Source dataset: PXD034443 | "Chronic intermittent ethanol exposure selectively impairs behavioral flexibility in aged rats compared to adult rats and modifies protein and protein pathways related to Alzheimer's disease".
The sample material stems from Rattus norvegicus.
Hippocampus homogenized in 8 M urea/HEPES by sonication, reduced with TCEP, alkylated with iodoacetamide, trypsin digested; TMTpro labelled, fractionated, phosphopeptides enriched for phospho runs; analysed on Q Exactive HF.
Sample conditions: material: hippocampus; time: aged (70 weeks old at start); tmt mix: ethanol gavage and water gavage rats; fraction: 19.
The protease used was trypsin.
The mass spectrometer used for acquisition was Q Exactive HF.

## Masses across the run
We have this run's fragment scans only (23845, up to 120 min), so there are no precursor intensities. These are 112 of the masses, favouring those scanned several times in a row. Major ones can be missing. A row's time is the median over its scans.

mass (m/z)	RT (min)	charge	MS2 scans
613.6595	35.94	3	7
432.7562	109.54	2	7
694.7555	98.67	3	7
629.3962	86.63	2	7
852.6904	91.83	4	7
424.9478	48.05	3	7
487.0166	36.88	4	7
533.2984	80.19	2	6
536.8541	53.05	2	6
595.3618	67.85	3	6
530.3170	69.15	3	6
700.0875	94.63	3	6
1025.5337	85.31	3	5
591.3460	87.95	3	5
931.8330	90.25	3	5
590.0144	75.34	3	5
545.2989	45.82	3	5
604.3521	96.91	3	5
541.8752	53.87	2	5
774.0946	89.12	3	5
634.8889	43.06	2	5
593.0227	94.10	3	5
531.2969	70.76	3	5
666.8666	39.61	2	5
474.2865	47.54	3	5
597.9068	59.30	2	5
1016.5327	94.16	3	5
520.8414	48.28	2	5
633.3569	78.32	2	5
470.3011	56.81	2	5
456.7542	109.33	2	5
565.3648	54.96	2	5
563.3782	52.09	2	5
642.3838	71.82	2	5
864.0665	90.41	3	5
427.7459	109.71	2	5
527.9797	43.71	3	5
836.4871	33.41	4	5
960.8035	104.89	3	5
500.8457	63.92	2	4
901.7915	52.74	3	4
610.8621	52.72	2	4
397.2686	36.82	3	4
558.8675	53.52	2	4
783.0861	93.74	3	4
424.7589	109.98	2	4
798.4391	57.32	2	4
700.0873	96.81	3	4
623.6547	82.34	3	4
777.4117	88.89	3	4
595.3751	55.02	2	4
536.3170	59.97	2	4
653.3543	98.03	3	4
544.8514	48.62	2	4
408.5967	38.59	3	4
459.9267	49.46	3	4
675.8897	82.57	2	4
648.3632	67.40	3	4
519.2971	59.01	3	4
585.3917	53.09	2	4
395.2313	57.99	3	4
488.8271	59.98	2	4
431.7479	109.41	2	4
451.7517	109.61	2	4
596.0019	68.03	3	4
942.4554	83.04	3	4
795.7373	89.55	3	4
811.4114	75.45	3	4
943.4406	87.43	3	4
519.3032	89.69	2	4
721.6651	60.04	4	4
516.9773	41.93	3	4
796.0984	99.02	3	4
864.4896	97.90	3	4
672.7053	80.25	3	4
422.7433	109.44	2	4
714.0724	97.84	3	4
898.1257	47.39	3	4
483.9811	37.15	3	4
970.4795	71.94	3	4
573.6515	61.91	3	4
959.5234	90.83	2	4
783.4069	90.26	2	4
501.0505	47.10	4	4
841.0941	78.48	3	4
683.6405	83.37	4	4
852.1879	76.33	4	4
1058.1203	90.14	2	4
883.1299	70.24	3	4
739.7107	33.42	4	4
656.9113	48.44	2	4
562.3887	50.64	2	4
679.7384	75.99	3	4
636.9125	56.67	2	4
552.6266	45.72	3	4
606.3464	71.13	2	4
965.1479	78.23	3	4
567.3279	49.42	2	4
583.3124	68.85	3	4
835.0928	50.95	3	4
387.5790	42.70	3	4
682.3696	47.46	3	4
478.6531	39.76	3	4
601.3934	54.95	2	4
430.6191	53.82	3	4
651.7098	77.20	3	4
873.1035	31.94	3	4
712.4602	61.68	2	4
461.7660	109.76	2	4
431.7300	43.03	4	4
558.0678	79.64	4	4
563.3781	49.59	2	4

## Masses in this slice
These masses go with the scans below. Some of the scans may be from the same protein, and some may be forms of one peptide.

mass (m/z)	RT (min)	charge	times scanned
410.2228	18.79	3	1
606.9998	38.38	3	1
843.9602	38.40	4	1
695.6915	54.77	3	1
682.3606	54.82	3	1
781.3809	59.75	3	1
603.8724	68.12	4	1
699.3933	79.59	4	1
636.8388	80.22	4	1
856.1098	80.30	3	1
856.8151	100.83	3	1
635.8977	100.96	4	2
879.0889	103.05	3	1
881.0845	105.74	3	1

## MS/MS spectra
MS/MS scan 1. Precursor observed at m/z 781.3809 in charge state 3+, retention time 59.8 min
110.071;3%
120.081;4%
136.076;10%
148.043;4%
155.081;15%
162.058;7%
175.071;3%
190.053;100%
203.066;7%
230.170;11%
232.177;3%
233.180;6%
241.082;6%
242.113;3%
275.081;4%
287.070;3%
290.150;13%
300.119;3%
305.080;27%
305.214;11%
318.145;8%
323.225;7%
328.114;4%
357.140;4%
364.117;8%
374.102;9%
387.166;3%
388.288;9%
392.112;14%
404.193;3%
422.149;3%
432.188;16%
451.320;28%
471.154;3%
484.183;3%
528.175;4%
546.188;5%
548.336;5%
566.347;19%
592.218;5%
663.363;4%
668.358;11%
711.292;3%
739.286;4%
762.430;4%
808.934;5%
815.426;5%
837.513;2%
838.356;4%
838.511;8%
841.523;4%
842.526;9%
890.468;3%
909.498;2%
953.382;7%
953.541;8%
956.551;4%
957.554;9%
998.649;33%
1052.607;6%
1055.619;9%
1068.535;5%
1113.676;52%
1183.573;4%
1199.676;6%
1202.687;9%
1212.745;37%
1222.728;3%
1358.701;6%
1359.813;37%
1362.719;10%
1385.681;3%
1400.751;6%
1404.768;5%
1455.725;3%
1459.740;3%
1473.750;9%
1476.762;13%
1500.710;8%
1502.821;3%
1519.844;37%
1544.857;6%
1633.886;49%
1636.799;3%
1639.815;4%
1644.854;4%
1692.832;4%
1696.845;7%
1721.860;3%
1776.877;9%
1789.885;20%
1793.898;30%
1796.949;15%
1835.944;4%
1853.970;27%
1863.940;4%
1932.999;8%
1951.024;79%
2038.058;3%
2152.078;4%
Sequence: (+42.01)-M(+15.99)DSPGYNC(+57.02)FVDK(+304.21)DK(+304.21)
P(correct): 0.99
What each peak is: 451.320 = y1 | 566.347 = y2 | 998.649 = y3 | 1113.676 = y4 | 1212.745 = y5 | 1359.813 = y6 | 1519.844 = y7 | 1633.886 = y8 | 1796.949 = y9 | 1853.970 = y10 | 1951.024 = y11 | 2038.058 = y12 | 190.053 = b1 | 305.080 = b2 | 392.112 = b3 | 546.188 = b5 | 548.336 = y2-H2O | 1502.821 = y7-NH3 | 808.934 = y8-NH3^2 | 890.468 = y9-NH3^2 | 1932.999 = y11-H2O | 1068.535 = y13-NH3^2 | 241.082 = b2-CH4SO | 287.070 = b2-H2O | 328.114 = b3-CH4SO | 374.102 = b3-H2O | 471.154 = b4-H2O | 528.175 = b5-H2O | 162.058 = a1 | 364.117 = a3 | 155.081 = PG internal | 175.071 = DS-CO internal | 203.066 = DS internal | 242.113 = SPG internal | 275.081 = NC(+57.02) internal | 300.119 = DSP internal | 318.145 = PGY internal | 357.140 = DSPG internal | 422.149 = NC(+57.02)F internal | 432.188 = PGYN internal | 592.218 = PGYNC(+57.02) internal | 663.363 = DK(+304.21)D internal | 739.286 = PGYNC(+57.02)F internal | 762.430 = VDK(+304.21)D internal | 120.081 = Imm-F | 136.076 = Imm-Y | 305.214 = whole tag

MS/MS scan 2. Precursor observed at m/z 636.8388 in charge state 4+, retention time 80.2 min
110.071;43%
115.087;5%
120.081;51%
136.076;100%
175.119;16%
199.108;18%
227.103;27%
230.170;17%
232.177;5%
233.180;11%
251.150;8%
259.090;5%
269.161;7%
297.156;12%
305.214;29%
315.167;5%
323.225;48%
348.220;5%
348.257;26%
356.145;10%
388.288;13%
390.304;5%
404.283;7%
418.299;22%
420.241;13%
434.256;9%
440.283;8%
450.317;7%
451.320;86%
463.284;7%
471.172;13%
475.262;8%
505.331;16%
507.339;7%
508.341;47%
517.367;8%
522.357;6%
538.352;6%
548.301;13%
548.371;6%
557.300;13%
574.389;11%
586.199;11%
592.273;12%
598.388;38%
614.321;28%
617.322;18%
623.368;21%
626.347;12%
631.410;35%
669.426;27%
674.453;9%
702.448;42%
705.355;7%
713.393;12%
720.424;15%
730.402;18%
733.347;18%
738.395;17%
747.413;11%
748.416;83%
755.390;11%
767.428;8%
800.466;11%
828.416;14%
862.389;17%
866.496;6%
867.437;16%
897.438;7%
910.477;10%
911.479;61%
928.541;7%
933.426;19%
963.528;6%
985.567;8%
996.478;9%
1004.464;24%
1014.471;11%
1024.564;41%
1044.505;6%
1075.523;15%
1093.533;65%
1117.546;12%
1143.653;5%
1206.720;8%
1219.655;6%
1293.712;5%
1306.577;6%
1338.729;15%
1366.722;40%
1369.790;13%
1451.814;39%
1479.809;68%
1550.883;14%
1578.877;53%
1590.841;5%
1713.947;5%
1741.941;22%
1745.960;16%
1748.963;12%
Sequence: (+304.21)-ENSIYLIGGSIPEEDDGK(+304.21)
P(correct): 0.99
What each peak is: 451.320 = y1 | 508.341 = y2 | 623.368 = y3 | 738.395 = y4 | 867.437 = y5 | 996.478 = y6 | 1093.533 = y7 | 434.256 = b1 | 548.301 = b2 | 748.416 = b4 | 911.479 = b5 | 1024.564 = b6 | 1338.729 = b10 | 1451.814 = b11 | 1075.523 = y7-H2O | 617.322 = b3-H2O | 730.402 = b4-H2O | 720.424 = a4 | 297.156 = NSI-H2O internal | 315.167 = NSI internal | 356.145 = PEE internal | 471.172 = PEED internal | 586.199 = PEEDD internal | 136.076 = Imm-Y | 305.214 = whole tag

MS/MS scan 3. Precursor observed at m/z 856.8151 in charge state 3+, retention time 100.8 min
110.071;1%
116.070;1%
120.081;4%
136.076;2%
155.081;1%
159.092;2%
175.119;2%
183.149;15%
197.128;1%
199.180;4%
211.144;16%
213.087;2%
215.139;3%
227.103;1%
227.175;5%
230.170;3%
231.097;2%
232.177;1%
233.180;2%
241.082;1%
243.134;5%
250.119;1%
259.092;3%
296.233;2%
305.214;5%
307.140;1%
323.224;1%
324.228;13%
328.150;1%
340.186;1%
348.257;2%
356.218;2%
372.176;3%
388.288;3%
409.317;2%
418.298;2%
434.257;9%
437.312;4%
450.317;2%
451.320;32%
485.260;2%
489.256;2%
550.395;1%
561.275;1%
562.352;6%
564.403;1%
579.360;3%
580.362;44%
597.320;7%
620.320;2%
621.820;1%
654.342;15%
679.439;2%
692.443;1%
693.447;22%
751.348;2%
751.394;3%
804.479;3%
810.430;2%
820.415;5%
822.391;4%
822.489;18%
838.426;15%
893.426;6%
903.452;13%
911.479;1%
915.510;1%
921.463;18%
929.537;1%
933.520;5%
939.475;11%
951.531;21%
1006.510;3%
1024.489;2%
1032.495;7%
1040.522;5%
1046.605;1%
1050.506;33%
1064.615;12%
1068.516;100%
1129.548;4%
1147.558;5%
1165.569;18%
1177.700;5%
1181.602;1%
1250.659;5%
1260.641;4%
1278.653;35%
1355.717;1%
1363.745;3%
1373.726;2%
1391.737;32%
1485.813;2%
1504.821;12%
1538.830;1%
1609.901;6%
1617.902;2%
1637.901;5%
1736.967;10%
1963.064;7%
Sequence: (+304.21)-EYGPSTEPLLLLEEIEK(+304.21)
P(correct): 0.99
What each peak is: 451.320 = y1 | 580.362 = y2 | 693.447 = y3 | 822.489 = y4 | 951.531 = y5 | 1064.615 = y6 | 1177.700 = y7 | 434.257 = b1 | 597.320 = b2 | 654.342 = b3 | 751.394 = b4 | 838.426 = b5 | 939.475 = b6 | 1068.516 = b7 | 1165.569 = b8 | 1278.653 = b9 | 1391.737 = b10 | 1504.821 = b11 | 1617.902 = b12 | 562.352 = y2-H2O | 804.479 = y4-H2O | 933.520 = y5-H2O | 1046.605 = y6-H2O | 820.415 = b5-H2O | 921.463 = b6-H2O | 1050.506 = b7-H2O | 1147.558 = b8-H2O | 1260.641 = b9-H2O | 1373.726 = b10-H2O | 810.430 = a5 | 911.479 = a6 | 1040.522 = a7 | 1250.659 = a9 | 1363.745 = a10 | 155.081 = GP internal | 183.149 = PL-CO internal | 199.180 = LL-CO internal | 211.144 = PL internal | 213.087 = TE-H2O internal | 215.139 = LE-CO internal | 227.103 = EP internal | 227.175 = LL internal | 231.097 = TE internal | 241.082 = EE-H2O internal | 243.134 = LE internal | 259.092 = EE internal | 324.228 = PLL internal | 328.150 = TEP internal | 340.186 = EPL internal | 356.218 = LLE internal | 372.176 = LEE internal | 437.312 = PLLL internal | 485.260 = LLEE internal | 550.395 = PLLLL internal | 679.439 = PLLLLE internal | 136.076 = Imm-Y | 305.214 = whole tag

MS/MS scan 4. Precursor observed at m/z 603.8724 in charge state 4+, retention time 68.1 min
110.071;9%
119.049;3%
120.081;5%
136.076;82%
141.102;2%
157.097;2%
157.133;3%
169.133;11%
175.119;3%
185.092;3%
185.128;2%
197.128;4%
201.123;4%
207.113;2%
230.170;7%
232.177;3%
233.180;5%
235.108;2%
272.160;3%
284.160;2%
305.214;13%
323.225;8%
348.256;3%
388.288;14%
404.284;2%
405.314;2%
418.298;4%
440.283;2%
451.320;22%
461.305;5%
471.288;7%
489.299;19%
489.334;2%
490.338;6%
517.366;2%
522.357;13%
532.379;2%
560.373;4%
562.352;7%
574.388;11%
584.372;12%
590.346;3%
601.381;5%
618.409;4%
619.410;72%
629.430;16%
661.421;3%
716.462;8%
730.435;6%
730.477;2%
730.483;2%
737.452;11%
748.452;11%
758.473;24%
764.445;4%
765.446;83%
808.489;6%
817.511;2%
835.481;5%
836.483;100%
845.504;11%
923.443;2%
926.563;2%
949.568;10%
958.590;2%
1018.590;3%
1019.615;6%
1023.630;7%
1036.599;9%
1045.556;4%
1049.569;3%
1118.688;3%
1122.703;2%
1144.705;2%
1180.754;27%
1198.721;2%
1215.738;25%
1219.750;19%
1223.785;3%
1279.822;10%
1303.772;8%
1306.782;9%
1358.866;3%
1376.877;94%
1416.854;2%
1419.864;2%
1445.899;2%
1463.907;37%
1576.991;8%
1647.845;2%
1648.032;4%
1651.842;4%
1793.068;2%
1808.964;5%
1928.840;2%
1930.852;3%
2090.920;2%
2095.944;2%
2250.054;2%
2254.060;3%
Sequence: (+304.21)-PSLYALSPVK(+304.21)EPAK(+304.21)
P(correct): 0.99
What each peak is: 451.320 = y1 | 522.357 = y2 | 619.410 = y3 | 748.452 = y4 | 1180.754 = y5 | 1279.822 = y6 | 1376.877 = y7 | 1463.907 = y8 | 1576.991 = y9 | 1648.032 = y10 | 489.299 = b2 | 765.446 = b4 | 836.483 = b5 | 949.568 = b6 | 1036.599 = b7 | 730.435 = y4-H2O | 1358.866 = y7-H2O | 1445.899 = y8-H2O | 1793.068 = y11-H2O | 471.288 = b2-H2O | 584.372 = b3-H2O | 1018.590 = b7-H2O | 461.305 = a2 | 574.388 = a3 | 737.452 = a4 | 808.489 = a5 | 157.097 = SP-CO internal | 157.133 = AL-CO internal | 169.133 = PV-CO internal | 185.092 = SP internal | 185.128 = AL internal | 197.128 = PV internal | 201.123 = SL internal | 207.113 = YA-CO internal | 235.108 = YA internal | 272.160 = ALS internal | 284.160 = SPV internal | 532.379 = VK(+304.21) internal | 562.352 = K(+304.21)E internal | 629.430 = PVK(+304.21) internal | 661.421 = VK(+304.21)E internal | 716.462 = SPVK(+304.21) internal | 758.473 = PVK(+304.21)E internal | 926.563 = PVK(+304.21)EPA internal | 136.076 = Imm-Y | 305.214 = whole tag

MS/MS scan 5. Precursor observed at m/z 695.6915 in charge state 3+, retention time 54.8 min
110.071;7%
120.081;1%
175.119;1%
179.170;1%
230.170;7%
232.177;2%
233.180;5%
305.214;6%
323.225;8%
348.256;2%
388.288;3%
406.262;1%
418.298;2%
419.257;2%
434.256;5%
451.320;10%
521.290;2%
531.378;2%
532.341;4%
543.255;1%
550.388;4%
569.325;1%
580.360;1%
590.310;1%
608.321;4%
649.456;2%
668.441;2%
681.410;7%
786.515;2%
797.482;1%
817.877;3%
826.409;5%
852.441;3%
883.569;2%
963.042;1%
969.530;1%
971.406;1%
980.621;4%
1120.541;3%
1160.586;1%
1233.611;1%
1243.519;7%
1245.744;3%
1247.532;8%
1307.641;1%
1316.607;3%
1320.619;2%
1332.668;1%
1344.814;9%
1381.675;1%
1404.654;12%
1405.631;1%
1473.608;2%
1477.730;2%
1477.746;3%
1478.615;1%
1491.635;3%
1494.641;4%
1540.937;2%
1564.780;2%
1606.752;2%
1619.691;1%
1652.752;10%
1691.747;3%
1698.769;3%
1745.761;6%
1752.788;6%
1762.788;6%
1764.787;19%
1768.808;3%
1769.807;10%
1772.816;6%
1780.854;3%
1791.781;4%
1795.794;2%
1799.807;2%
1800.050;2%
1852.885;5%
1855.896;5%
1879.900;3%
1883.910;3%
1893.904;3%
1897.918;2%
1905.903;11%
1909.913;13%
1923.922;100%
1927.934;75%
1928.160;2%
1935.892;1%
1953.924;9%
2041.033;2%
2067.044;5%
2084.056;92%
Sequence: (+304.21)-ESSPFINSTDTEK(+304.21) with a sodium ion in place of a proton (+21.982 Da) (unlocalised)
P(correct): 0.40
What each peak is: 451.320 = y1 | 580.360 = y2 | 681.410 = y3 | 1120.541 = y7 | 1477.746 = y10 | 1564.780 = y11 | 826.409 = y12^2 | 434.256 = b1 | 521.290 = b2 | 608.321 = b3 | 852.441 = b5 | 1404.654 = b10 | 590.310 = b3-H2O | 406.262 = a1 | 120.081 = Imm-F | 305.214 = whole tag

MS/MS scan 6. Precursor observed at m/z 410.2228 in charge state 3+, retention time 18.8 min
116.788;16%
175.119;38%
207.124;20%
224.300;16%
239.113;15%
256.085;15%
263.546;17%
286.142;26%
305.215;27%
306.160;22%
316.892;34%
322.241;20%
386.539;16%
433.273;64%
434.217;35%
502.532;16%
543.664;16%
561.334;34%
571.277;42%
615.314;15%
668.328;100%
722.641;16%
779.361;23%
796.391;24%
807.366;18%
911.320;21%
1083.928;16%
Sequence: (+304.21)-QQPHQMR
P(correct): 0.99
What each peak is: 175.119 = y1 | 306.160 = y2 | 434.217 = y3 | 571.277 = y4 | 286.142 = y4^2 | 668.328 = y5 | 796.391 = y6 | 433.273 = b1 | 561.334 = b2 | 779.361 = y6-NH3 | 305.215 = whole tag

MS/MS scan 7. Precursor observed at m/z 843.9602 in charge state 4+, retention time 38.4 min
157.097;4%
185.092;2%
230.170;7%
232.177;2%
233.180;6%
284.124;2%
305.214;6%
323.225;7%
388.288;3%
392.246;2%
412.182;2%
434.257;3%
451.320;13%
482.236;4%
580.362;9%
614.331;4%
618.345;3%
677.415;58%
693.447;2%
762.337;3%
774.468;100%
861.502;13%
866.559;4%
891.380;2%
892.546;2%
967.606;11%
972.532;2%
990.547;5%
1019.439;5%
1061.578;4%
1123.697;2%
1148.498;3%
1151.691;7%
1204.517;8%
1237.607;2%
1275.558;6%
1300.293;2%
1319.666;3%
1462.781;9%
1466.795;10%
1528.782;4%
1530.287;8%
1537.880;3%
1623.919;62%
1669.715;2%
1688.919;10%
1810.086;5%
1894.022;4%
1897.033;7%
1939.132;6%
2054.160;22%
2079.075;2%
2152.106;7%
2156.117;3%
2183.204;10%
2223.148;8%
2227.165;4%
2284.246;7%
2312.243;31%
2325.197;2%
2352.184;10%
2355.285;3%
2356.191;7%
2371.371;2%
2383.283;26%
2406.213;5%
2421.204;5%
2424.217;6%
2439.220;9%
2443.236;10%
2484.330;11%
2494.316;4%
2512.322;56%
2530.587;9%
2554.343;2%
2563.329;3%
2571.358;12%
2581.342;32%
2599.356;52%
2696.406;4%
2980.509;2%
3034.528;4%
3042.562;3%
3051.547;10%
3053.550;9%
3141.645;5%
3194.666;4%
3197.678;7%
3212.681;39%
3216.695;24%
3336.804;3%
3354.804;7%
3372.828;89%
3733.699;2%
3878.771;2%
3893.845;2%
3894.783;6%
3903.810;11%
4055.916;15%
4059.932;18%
Sequence: (+304.21)-EK(+304.21)TPSPK(+304.21)EEDEEAESPPEK(+304.21)
P(correct): 0.99
What each peak is: 451.320 = y1 | 580.362 = y2 | 677.415 = y3 | 774.468 = y4 | 861.502 = y5 | 990.547 = y6 | 1061.578 = y7 | 1319.666 = y9 | 2406.213 = y16 | 434.257 = b1 | 866.559 = b2 | 967.606 = b3 | 1151.691 = b5 | 1810.086 = b8 | 1939.132 = b9 | 2054.160 = b10 | 2183.204 = b11 | 2312.243 = b12 | 2383.283 = b13 | 2512.322 = b14 | 2599.356 = b15 | 2696.406 = b16 | 972.532 = y6-H2O | 2494.316 = b14-H2O | 2581.342 = b15-H2O | 1123.697 = a5 | 2284.246 = a12 | 2355.285 = a13 | 2484.330 = a14 | 2571.358 = a15 | 3372.828 = parent | 157.097 = PS-CO internal | 185.092 = PS internal | 305.214 = whole tag

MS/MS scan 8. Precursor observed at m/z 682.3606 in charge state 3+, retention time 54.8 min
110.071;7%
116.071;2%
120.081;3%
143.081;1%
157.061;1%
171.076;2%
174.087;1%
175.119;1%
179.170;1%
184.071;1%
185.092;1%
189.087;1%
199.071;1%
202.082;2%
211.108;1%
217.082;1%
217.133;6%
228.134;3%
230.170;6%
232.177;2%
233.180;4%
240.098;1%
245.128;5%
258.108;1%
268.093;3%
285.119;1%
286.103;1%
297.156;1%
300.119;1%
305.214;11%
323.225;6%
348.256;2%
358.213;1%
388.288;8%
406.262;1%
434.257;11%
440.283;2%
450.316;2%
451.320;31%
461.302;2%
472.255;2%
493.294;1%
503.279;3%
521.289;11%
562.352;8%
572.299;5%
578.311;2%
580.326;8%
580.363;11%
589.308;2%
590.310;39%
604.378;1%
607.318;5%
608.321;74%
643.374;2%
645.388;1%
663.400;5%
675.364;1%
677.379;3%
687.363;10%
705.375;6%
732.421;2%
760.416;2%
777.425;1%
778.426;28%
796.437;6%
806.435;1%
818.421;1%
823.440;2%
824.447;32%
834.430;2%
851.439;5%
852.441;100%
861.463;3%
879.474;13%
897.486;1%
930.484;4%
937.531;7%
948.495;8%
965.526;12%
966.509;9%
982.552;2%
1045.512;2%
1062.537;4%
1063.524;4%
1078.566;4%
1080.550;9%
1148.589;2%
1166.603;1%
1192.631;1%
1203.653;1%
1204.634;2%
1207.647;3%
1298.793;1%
Sequence: (+304.21)-ESSPFINSTDT(-18.01)EK(+304.21)
P(correct): 0.85
What each peak is: 451.320 = y1 | 580.363 = y2 | 663.400 = y3 | 778.426 = y4 | 879.474 = y5 | 966.509 = y6 | 1080.550 = y7 | 434.257 = b1 | 521.289 = b2 | 608.321 = b3 | 705.375 = b4 | 852.441 = b5 | 965.526 = b6 | 1166.603 = b8 | 562.352 = y2-H2O | 645.388 = y3-H2O | 760.416 = y4-H2O | 861.463 = y5-H2O | 948.495 = y6-H2O | 1063.524 = y7-NH3 | 503.279 = b2-H2O | 590.310 = b3-H2O | 687.363 = b4-H2O | 834.430 = b5-H2O | 1062.537 = b7-NH3 | 1148.589 = b8-H2O | 406.262 = a1 | 493.294 = a2 | 580.326 = a3 | 677.379 = a4 | 824.447 = a5 | 937.531 = a6 | 171.076 = DT(-18.01)-CO internal | 174.087 = NS-CO internal | 184.071 = NS-H2O internal | 185.092 = SP internal | 189.087 = ST internal | 199.071 = DT(-18.01) internal | 202.082 = NS internal | 217.082 = TD internal | 217.133 = PF-CO internal | 228.134 = IN internal | 245.128 = PF internal | 300.119 = TDT(-18.01) internal | 358.213 = PFI internal | 472.255 = PFIN internal | 120.081 = Imm-F | 305.214 = whole tag

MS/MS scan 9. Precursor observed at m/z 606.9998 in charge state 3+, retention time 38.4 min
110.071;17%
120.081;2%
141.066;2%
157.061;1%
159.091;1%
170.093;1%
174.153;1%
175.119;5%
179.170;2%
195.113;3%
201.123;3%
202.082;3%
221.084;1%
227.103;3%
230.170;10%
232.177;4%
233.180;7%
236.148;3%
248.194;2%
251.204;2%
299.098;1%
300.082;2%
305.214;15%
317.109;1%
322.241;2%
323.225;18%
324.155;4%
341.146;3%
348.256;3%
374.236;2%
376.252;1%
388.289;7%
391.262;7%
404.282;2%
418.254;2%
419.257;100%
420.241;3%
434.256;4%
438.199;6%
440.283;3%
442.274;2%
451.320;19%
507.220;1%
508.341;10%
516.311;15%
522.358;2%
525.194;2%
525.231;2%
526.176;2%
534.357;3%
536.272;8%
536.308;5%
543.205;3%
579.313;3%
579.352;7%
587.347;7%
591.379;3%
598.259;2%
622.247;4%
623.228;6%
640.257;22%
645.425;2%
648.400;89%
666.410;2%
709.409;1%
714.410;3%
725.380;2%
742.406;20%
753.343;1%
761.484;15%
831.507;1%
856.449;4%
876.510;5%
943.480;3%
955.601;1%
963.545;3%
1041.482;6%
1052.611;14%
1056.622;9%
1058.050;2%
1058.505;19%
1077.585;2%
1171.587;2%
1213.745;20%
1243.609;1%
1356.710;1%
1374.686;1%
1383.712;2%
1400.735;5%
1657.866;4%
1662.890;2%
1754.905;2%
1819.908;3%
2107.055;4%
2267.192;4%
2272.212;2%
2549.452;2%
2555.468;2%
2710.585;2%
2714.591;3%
Sequence: (+304.21)-NPPENSDIGT(-18.01)GK(+304.21)
P(correct): 0.90
What each peak is: 451.320 = y1 | 508.341 = y2 | 591.379 = y3 | 648.400 = y4 | 761.484 = y5 | 876.510 = y6 | 963.545 = y7 | 1077.585 = y8 | 1400.735 = y11 | 419.257 = b1 | 516.311 = b2 | 742.406 = b4 | 856.449 = b5 | 943.480 = b6 | 1058.505 = b7 | 1171.587 = b8 | 1383.712 = y11-NH3 | 725.380 = b4-NH3 | 1041.482 = b7-NH3 | 391.262 = a1 | 714.410 = a4 | 141.066 = GT(-18.01) internal | 195.113 = PP internal | 202.082 = NS internal | 227.103 = PE internal | 299.098 = NSD-H2O internal | 317.109 = NSD internal | 324.155 = PPE internal | 341.146 = PEN internal | 438.199 = PPEN internal | 525.231 = PPENS internal | 543.205 = PENSD internal | 640.257 = PPENSD internal | 305.214 = whole tag

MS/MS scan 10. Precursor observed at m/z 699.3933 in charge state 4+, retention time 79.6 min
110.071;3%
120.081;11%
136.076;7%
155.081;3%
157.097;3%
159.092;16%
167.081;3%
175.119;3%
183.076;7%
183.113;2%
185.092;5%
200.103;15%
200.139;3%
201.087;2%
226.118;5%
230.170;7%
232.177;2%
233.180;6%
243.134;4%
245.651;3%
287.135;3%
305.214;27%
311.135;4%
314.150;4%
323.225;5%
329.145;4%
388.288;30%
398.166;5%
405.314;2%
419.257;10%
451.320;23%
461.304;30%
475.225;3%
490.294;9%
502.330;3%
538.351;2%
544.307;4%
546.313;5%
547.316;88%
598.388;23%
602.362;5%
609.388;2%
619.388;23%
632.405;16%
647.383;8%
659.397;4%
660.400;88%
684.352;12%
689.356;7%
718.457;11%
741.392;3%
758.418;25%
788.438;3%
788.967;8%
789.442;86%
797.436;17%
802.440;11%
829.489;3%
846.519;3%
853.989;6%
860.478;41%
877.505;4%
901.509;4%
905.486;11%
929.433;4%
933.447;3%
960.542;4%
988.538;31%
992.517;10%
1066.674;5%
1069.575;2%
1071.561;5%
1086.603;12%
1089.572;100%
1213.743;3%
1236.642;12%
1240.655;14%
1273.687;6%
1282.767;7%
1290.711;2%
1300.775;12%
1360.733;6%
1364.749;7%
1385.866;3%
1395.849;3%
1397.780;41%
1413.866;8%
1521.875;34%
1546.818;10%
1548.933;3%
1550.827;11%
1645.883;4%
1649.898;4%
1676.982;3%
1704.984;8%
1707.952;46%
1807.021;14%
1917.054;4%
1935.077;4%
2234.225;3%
Sequence: (+304.21)-NAGIEAQVWK(+304.21)PSFC(+57.02)FK(+304.21)
P(correct): 0.99
What each peak is: 451.320 = y1 | 598.388 = y2 | 758.418 = y3 | 905.486 = y4 | 992.517 = y5 | 1089.572 = y6 | 1521.875 = y7 | 1707.952 = y8 | 1807.021 = y9 | 1935.077 = y10 | 419.257 = b1 | 490.294 = b2 | 547.316 = b3 | 660.400 = b4 | 789.442 = b5 | 860.478 = b6 | 988.538 = b7 | 1273.687 = b9 | 741.392 = y3-NH3 | 1071.561 = y6-H2O | 1917.054 = y10-H2O | 632.405 = a4 | 960.542 = a7 | 1397.780 = parent^2 | 157.097 = PS-CO internal | 167.081 = PS-H2O internal | 183.076 = EA-H2O internal | 185.092 = PS internal | 200.103 = AQ internal | 201.087 = EA internal | 243.134 = IE internal | 311.135 = EAQ-H2O internal | 329.145 = EAQ internal | 619.388 = WK(+304.21) internal | 718.457 = VWK(+304.21) internal | 846.519 = QVWK(+304.21) internal | 120.081 = Imm-F | 159.092 = Imm-W | 305.214 = whole tag

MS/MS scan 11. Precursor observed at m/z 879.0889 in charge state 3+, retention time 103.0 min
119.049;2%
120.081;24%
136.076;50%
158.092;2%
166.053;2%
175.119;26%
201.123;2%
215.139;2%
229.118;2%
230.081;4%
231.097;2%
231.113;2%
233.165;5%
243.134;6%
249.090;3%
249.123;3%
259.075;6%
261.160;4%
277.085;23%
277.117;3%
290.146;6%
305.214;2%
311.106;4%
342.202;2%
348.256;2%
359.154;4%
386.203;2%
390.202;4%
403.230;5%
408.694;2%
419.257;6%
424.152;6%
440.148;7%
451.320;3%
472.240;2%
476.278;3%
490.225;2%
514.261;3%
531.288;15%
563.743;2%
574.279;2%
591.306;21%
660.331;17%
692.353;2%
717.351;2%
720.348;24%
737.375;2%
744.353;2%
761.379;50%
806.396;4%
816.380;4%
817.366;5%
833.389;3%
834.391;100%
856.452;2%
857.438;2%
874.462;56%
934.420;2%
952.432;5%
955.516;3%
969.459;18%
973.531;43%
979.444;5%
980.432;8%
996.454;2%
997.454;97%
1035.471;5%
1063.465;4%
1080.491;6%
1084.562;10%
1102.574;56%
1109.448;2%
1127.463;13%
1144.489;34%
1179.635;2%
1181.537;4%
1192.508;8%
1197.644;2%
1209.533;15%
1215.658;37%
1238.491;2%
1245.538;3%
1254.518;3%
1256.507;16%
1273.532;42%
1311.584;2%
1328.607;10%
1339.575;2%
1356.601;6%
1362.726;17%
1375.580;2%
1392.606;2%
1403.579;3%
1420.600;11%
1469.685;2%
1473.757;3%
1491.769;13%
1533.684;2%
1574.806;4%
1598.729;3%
Sequence: (+304.21)-NGDENYM(+15.99)EFLEVLTEQLDR
P(correct): 0.99
What each peak is: 175.119 = y1 | 290.146 = y2 | 403.230 = y3 | 531.288 = y4 | 660.331 = y5 | 761.379 = y6 | 874.462 = y7 | 973.531 = y8 | 1102.574 = y9 | 1215.658 = y10 | 1362.726 = y11 | 1491.769 = y12 | 1080.491 = y17^2 | 419.257 = b1 | 476.278 = b2 | 591.306 = b3 | 720.348 = b4 | 834.391 = b5 | 997.454 = b6 | 1144.489 = b7 | 1273.532 = b8 | 1420.600 = b9 | 1533.684 = b10 | 158.092 = y1-NH3 | 386.203 = y3-NH3 | 514.261 = y4-NH3 | 744.353 = y6-NH3 | 856.452 = y7-H2O | 857.438 = y7-NH3 | 955.516 = y8-H2O | 1084.562 = y9-H2O | 1197.644 = y10-H2O | 1473.757 = y12-H2O | 1574.806 = y13-CH4SO | 574.279 = b3-NH3 | 816.380 = b5-H2O | 817.366 = b5-NH3 | 979.444 = b6-H2O | 980.432 = b6-NH3 | 1127.463 = b7-NH3 | 1209.533 = b8-CH4SO | 1256.507 = b8-NH3 | 1356.601 = b9-CH4SO | 1403.579 = b9-NH3 | 1469.685 = b10-CH4SO | 1598.729 = b11-CH4SO | 692.353 = a4 | 806.396 = a5 | 969.459 = a6 | 1245.538 = a8 | 1392.606 = a9 | 201.123 = EV-CO internal | 215.139 = LT internal | 229.118 = EV internal | 231.097 = TE internal | 233.165 = FL-CO internal | 243.134 = LE internal | 249.090 = M(+15.99)E-CO internal | 249.123 = EF-CO internal | 259.075 = M(+15.99)E-H2O internal | 261.160 = FL internal | 277.085 = M(+15.99)E internal | 277.117 = EF internal | 311.106 = YM(+15.99) internal | 342.202 = LEV internal | 359.154 = TEQ internal | 390.202 = EFL internal | 424.152 = M(+15.99)EF internal | 440.148 = YM(+15.99)E internal | 472.240 = LTEQ internal | 120.081 = Imm-F | 136.076 = Imm-Y | 305.214 = whole tag

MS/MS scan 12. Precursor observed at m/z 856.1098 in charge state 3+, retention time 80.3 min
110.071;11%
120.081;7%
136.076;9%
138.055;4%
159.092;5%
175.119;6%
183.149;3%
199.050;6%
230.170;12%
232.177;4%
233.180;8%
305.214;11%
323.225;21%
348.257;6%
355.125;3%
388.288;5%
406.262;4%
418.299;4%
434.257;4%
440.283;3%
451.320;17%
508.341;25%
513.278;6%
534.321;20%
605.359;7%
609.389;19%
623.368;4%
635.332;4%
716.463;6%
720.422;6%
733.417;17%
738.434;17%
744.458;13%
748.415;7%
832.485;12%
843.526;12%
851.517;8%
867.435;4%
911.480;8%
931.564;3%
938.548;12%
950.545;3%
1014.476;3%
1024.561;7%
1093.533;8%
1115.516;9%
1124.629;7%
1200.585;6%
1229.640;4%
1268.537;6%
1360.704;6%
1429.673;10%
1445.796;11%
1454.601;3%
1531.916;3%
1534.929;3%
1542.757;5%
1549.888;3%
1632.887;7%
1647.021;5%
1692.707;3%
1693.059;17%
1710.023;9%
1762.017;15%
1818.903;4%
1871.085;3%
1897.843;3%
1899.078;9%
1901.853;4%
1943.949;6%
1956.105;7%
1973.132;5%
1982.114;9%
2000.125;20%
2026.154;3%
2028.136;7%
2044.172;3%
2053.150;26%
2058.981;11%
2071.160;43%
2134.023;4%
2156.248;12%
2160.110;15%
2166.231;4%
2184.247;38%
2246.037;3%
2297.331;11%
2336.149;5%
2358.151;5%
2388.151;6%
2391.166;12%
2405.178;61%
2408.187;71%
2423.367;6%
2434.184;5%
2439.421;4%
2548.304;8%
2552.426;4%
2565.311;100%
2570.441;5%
Sequence: (+304.21)-ENSIYLIGGSIPEEDDGK(+304.21) + a sodium ion in place of a proton (+21.982 Da) (site open)
P(correct): 0.40
What each peak is: 451.320 = y1 | 508.341 = y2 | 623.368 = y3 | 867.435 = y5 | 1115.516 = y7 | 1429.673 = y11 | 1542.757 = y12 | 1818.903 = y14 | 434.257 = b1 | 635.332 = b3 | 748.415 = b4 | 911.480 = b5 | 1024.561 = b6 | 1943.949 = b15 | 2058.981 = b16 | 605.359 = y3-H2O | 406.262 = a1 | 720.422 = a4 | 136.076 = Imm-Y | 305.214 = whole tag

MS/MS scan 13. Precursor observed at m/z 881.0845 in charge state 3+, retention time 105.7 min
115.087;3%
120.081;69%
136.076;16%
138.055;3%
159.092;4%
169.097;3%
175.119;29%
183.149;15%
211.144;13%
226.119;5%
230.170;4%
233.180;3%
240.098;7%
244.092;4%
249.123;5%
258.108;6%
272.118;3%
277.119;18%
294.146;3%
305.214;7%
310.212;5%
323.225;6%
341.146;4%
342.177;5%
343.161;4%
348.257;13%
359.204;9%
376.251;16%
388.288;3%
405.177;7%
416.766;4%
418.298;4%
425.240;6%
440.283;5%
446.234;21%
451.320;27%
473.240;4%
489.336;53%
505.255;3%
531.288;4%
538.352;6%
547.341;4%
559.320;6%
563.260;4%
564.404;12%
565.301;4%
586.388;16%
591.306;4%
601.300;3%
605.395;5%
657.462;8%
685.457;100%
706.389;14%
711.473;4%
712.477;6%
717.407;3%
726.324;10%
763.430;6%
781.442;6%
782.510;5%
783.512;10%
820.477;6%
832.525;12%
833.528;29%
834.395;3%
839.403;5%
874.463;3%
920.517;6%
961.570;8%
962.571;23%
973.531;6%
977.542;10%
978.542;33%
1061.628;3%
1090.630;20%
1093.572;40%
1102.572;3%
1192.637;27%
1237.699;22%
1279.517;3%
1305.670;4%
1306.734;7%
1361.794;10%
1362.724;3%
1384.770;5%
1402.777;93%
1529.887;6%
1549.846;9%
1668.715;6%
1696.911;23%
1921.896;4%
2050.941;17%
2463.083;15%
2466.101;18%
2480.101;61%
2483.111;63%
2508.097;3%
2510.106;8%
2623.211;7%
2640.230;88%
Sequence: (+304.21)-NGDENYMEFLEVLTEQLDR with a sodium ion in place of a proton (+21.982 Da); the site is not settled
P(correct): 0.40
What each peak is: 175.119 = y1 | 531.288 = y4 | 874.463 = y7 | 973.531 = y8 | 1102.572 = y9 | 1362.724 = y11 | 1921.896 = y15 | 2050.941 = y16 | 591.306 = b3 | 834.395 = b5 | 1279.517 = b8 | 1668.715 = b11 | 120.081 = Imm-F | 136.076 = Imm-Y | 305.214 = whole tag

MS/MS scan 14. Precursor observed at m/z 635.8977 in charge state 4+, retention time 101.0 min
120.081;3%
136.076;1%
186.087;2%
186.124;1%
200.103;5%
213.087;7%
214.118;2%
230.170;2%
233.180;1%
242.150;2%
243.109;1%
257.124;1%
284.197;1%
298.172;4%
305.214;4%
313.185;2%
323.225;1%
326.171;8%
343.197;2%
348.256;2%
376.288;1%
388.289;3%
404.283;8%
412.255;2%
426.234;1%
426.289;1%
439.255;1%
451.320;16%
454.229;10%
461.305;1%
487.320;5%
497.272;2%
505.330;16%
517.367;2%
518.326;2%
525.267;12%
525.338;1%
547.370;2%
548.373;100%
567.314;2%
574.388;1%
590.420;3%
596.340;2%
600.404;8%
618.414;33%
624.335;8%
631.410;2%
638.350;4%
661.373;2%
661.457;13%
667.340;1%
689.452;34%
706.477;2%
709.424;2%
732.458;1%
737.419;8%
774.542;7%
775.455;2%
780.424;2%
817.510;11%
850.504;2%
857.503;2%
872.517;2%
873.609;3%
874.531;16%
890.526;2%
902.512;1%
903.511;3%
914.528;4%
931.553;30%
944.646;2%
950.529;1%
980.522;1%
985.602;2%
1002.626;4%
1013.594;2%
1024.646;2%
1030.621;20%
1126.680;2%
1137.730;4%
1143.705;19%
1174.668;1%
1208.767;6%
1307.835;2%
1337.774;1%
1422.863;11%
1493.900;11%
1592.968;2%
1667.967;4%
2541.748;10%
Sequence: (+304.21)-VTIAQGGVLPN(+0.98)IQAVLLPK(+304.21)
P(correct): 0.90
Lower-ranked matches: (+304.21)-VTIAQGGVLPNIQ(+0.98)AVLLPK(+304.21) (0.05)
The peaks do not settle the modification site.
What each peak is for the first candidate: 451.320 = y1 | 548.373 = y2 | 661.457 = y3 | 774.542 = y4 | 873.609 = y5 | 944.646 = y6 | 404.283 = b1 | 505.330 = b2 | 618.414 = b3 | 689.452 = b4 | 817.510 = b5 | 874.531 = b6 | 931.553 = b7 | 1030.621 = b8 | 1143.705 = b9 | 1667.967 = b14 | 487.320 = b2-H2O | 600.404 = b3-H2O | 857.503 = b6-NH3 | 914.528 = b7-NH3 | 1013.594 = b8-NH3 | 1126.680 = b9-NH3 | 1337.774 = b11-H2O | 376.288 = a1 | 590.420 = a3 | 1002.626 = a8 | 186.087 = QG internal | 200.103 = AQ internal | 213.087 = PN(+0.98) internal | 214.118 = GGV internal | 242.150 = IQ internal | 243.109 = QGG internal | 257.124 = AQG internal | 284.197 = AVL internal | 313.185 = IAQ internal | 326.171 = LPN(+0.98) internal | 412.255 = IQAV internal | 439.255 = LPN(+0.98)I internal | 454.229 = PN(+0.98)IQ internal | 525.267 = PN(+0.98)IQA internal | 624.335 = PN(+0.98)IQAV internal | 305.214 = whole tag

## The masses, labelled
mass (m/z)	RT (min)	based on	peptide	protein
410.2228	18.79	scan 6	(+304.21)-QQPHQMR	Synpo
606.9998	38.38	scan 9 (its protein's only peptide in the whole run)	(+304.21)-NPPENSDIGT(-18.01)GK(+304.21)	Eif5 (rests on one peptide)
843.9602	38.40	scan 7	(+304.21)-EK(+304.21)TPSPK(+304.21)EEDEEAESPPEK(+304.21)	Nucks1
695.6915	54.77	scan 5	(+304.21)-ESSPFINSTDTEK(+304.21) plus a sodium ion in place of a proton (+21.982 Da), site not determined (only a guess)	Slc12a5, if the peptide is right
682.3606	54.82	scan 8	(+304.21)-ESSPFINSTDT(-18.01)EK(+304.21)	Slc12a5
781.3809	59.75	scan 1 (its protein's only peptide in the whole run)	(+42.01)-M(+15.99)DSPGYNC(+57.02)FVDK(+304.21)DK(+304.21)	Tbc1d24 (rests on one peptide)
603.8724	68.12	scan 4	(+304.21)-PSLYALSPVK(+304.21)EPAK(+304.21)	Synpo
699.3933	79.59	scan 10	(+304.21)-NAGIEAQVWK(+304.21)PSFC(+57.02)FK(+304.21)	Synpo
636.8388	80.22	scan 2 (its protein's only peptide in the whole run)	(+304.21)-ENSIYLIGGSIPEEDDGK(+304.21)	Nit2 (rests on one peptide)
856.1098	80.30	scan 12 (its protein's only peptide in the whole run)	(+304.21)-ENSIYLIGGSIPEEDDGK(+304.21) + a sodium ion in place of a proton (+21.982 Da) (site open) (only a guess)	Nit2, if the peptide is right (rests on one peptide)
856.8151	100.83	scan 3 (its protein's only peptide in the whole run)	(+304.21)-EYGPSTEPLLLLEEIEK(+304.21)	N4bp1 (rests on one peptide)
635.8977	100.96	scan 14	(+304.21)-VTIAQGGVLPN(+0.98)IQAVLLPK(+304.21) (site uncertain)	H2ac18 (or a close relative)
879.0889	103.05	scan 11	(+304.21)-NGDENYM(+15.99)EFLEVLTEQLDR	Slc12a5
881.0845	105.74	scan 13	(+304.21)-NGDENYMEFLEVLTEQLDR with a sodium ion in place of a proton (+21.982 Da); the site is not settled (only a guess)	Slc12a5, if the peptide is right

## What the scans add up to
- Scans 4, 6 and 10: 3 peptides of Synaptopodin (Synpo, Q9Z327). These scans cover residues 794-814 and 916-931 of its 931 residues.
- Scans 8 and 11: 2 peptides of Solute carrier family 12 member 5 (Slc12a5, Q63633). These scans cover residues 47-59 and 1105-1123 of its 1139 residues. Scans 5 and 13 may belong here too.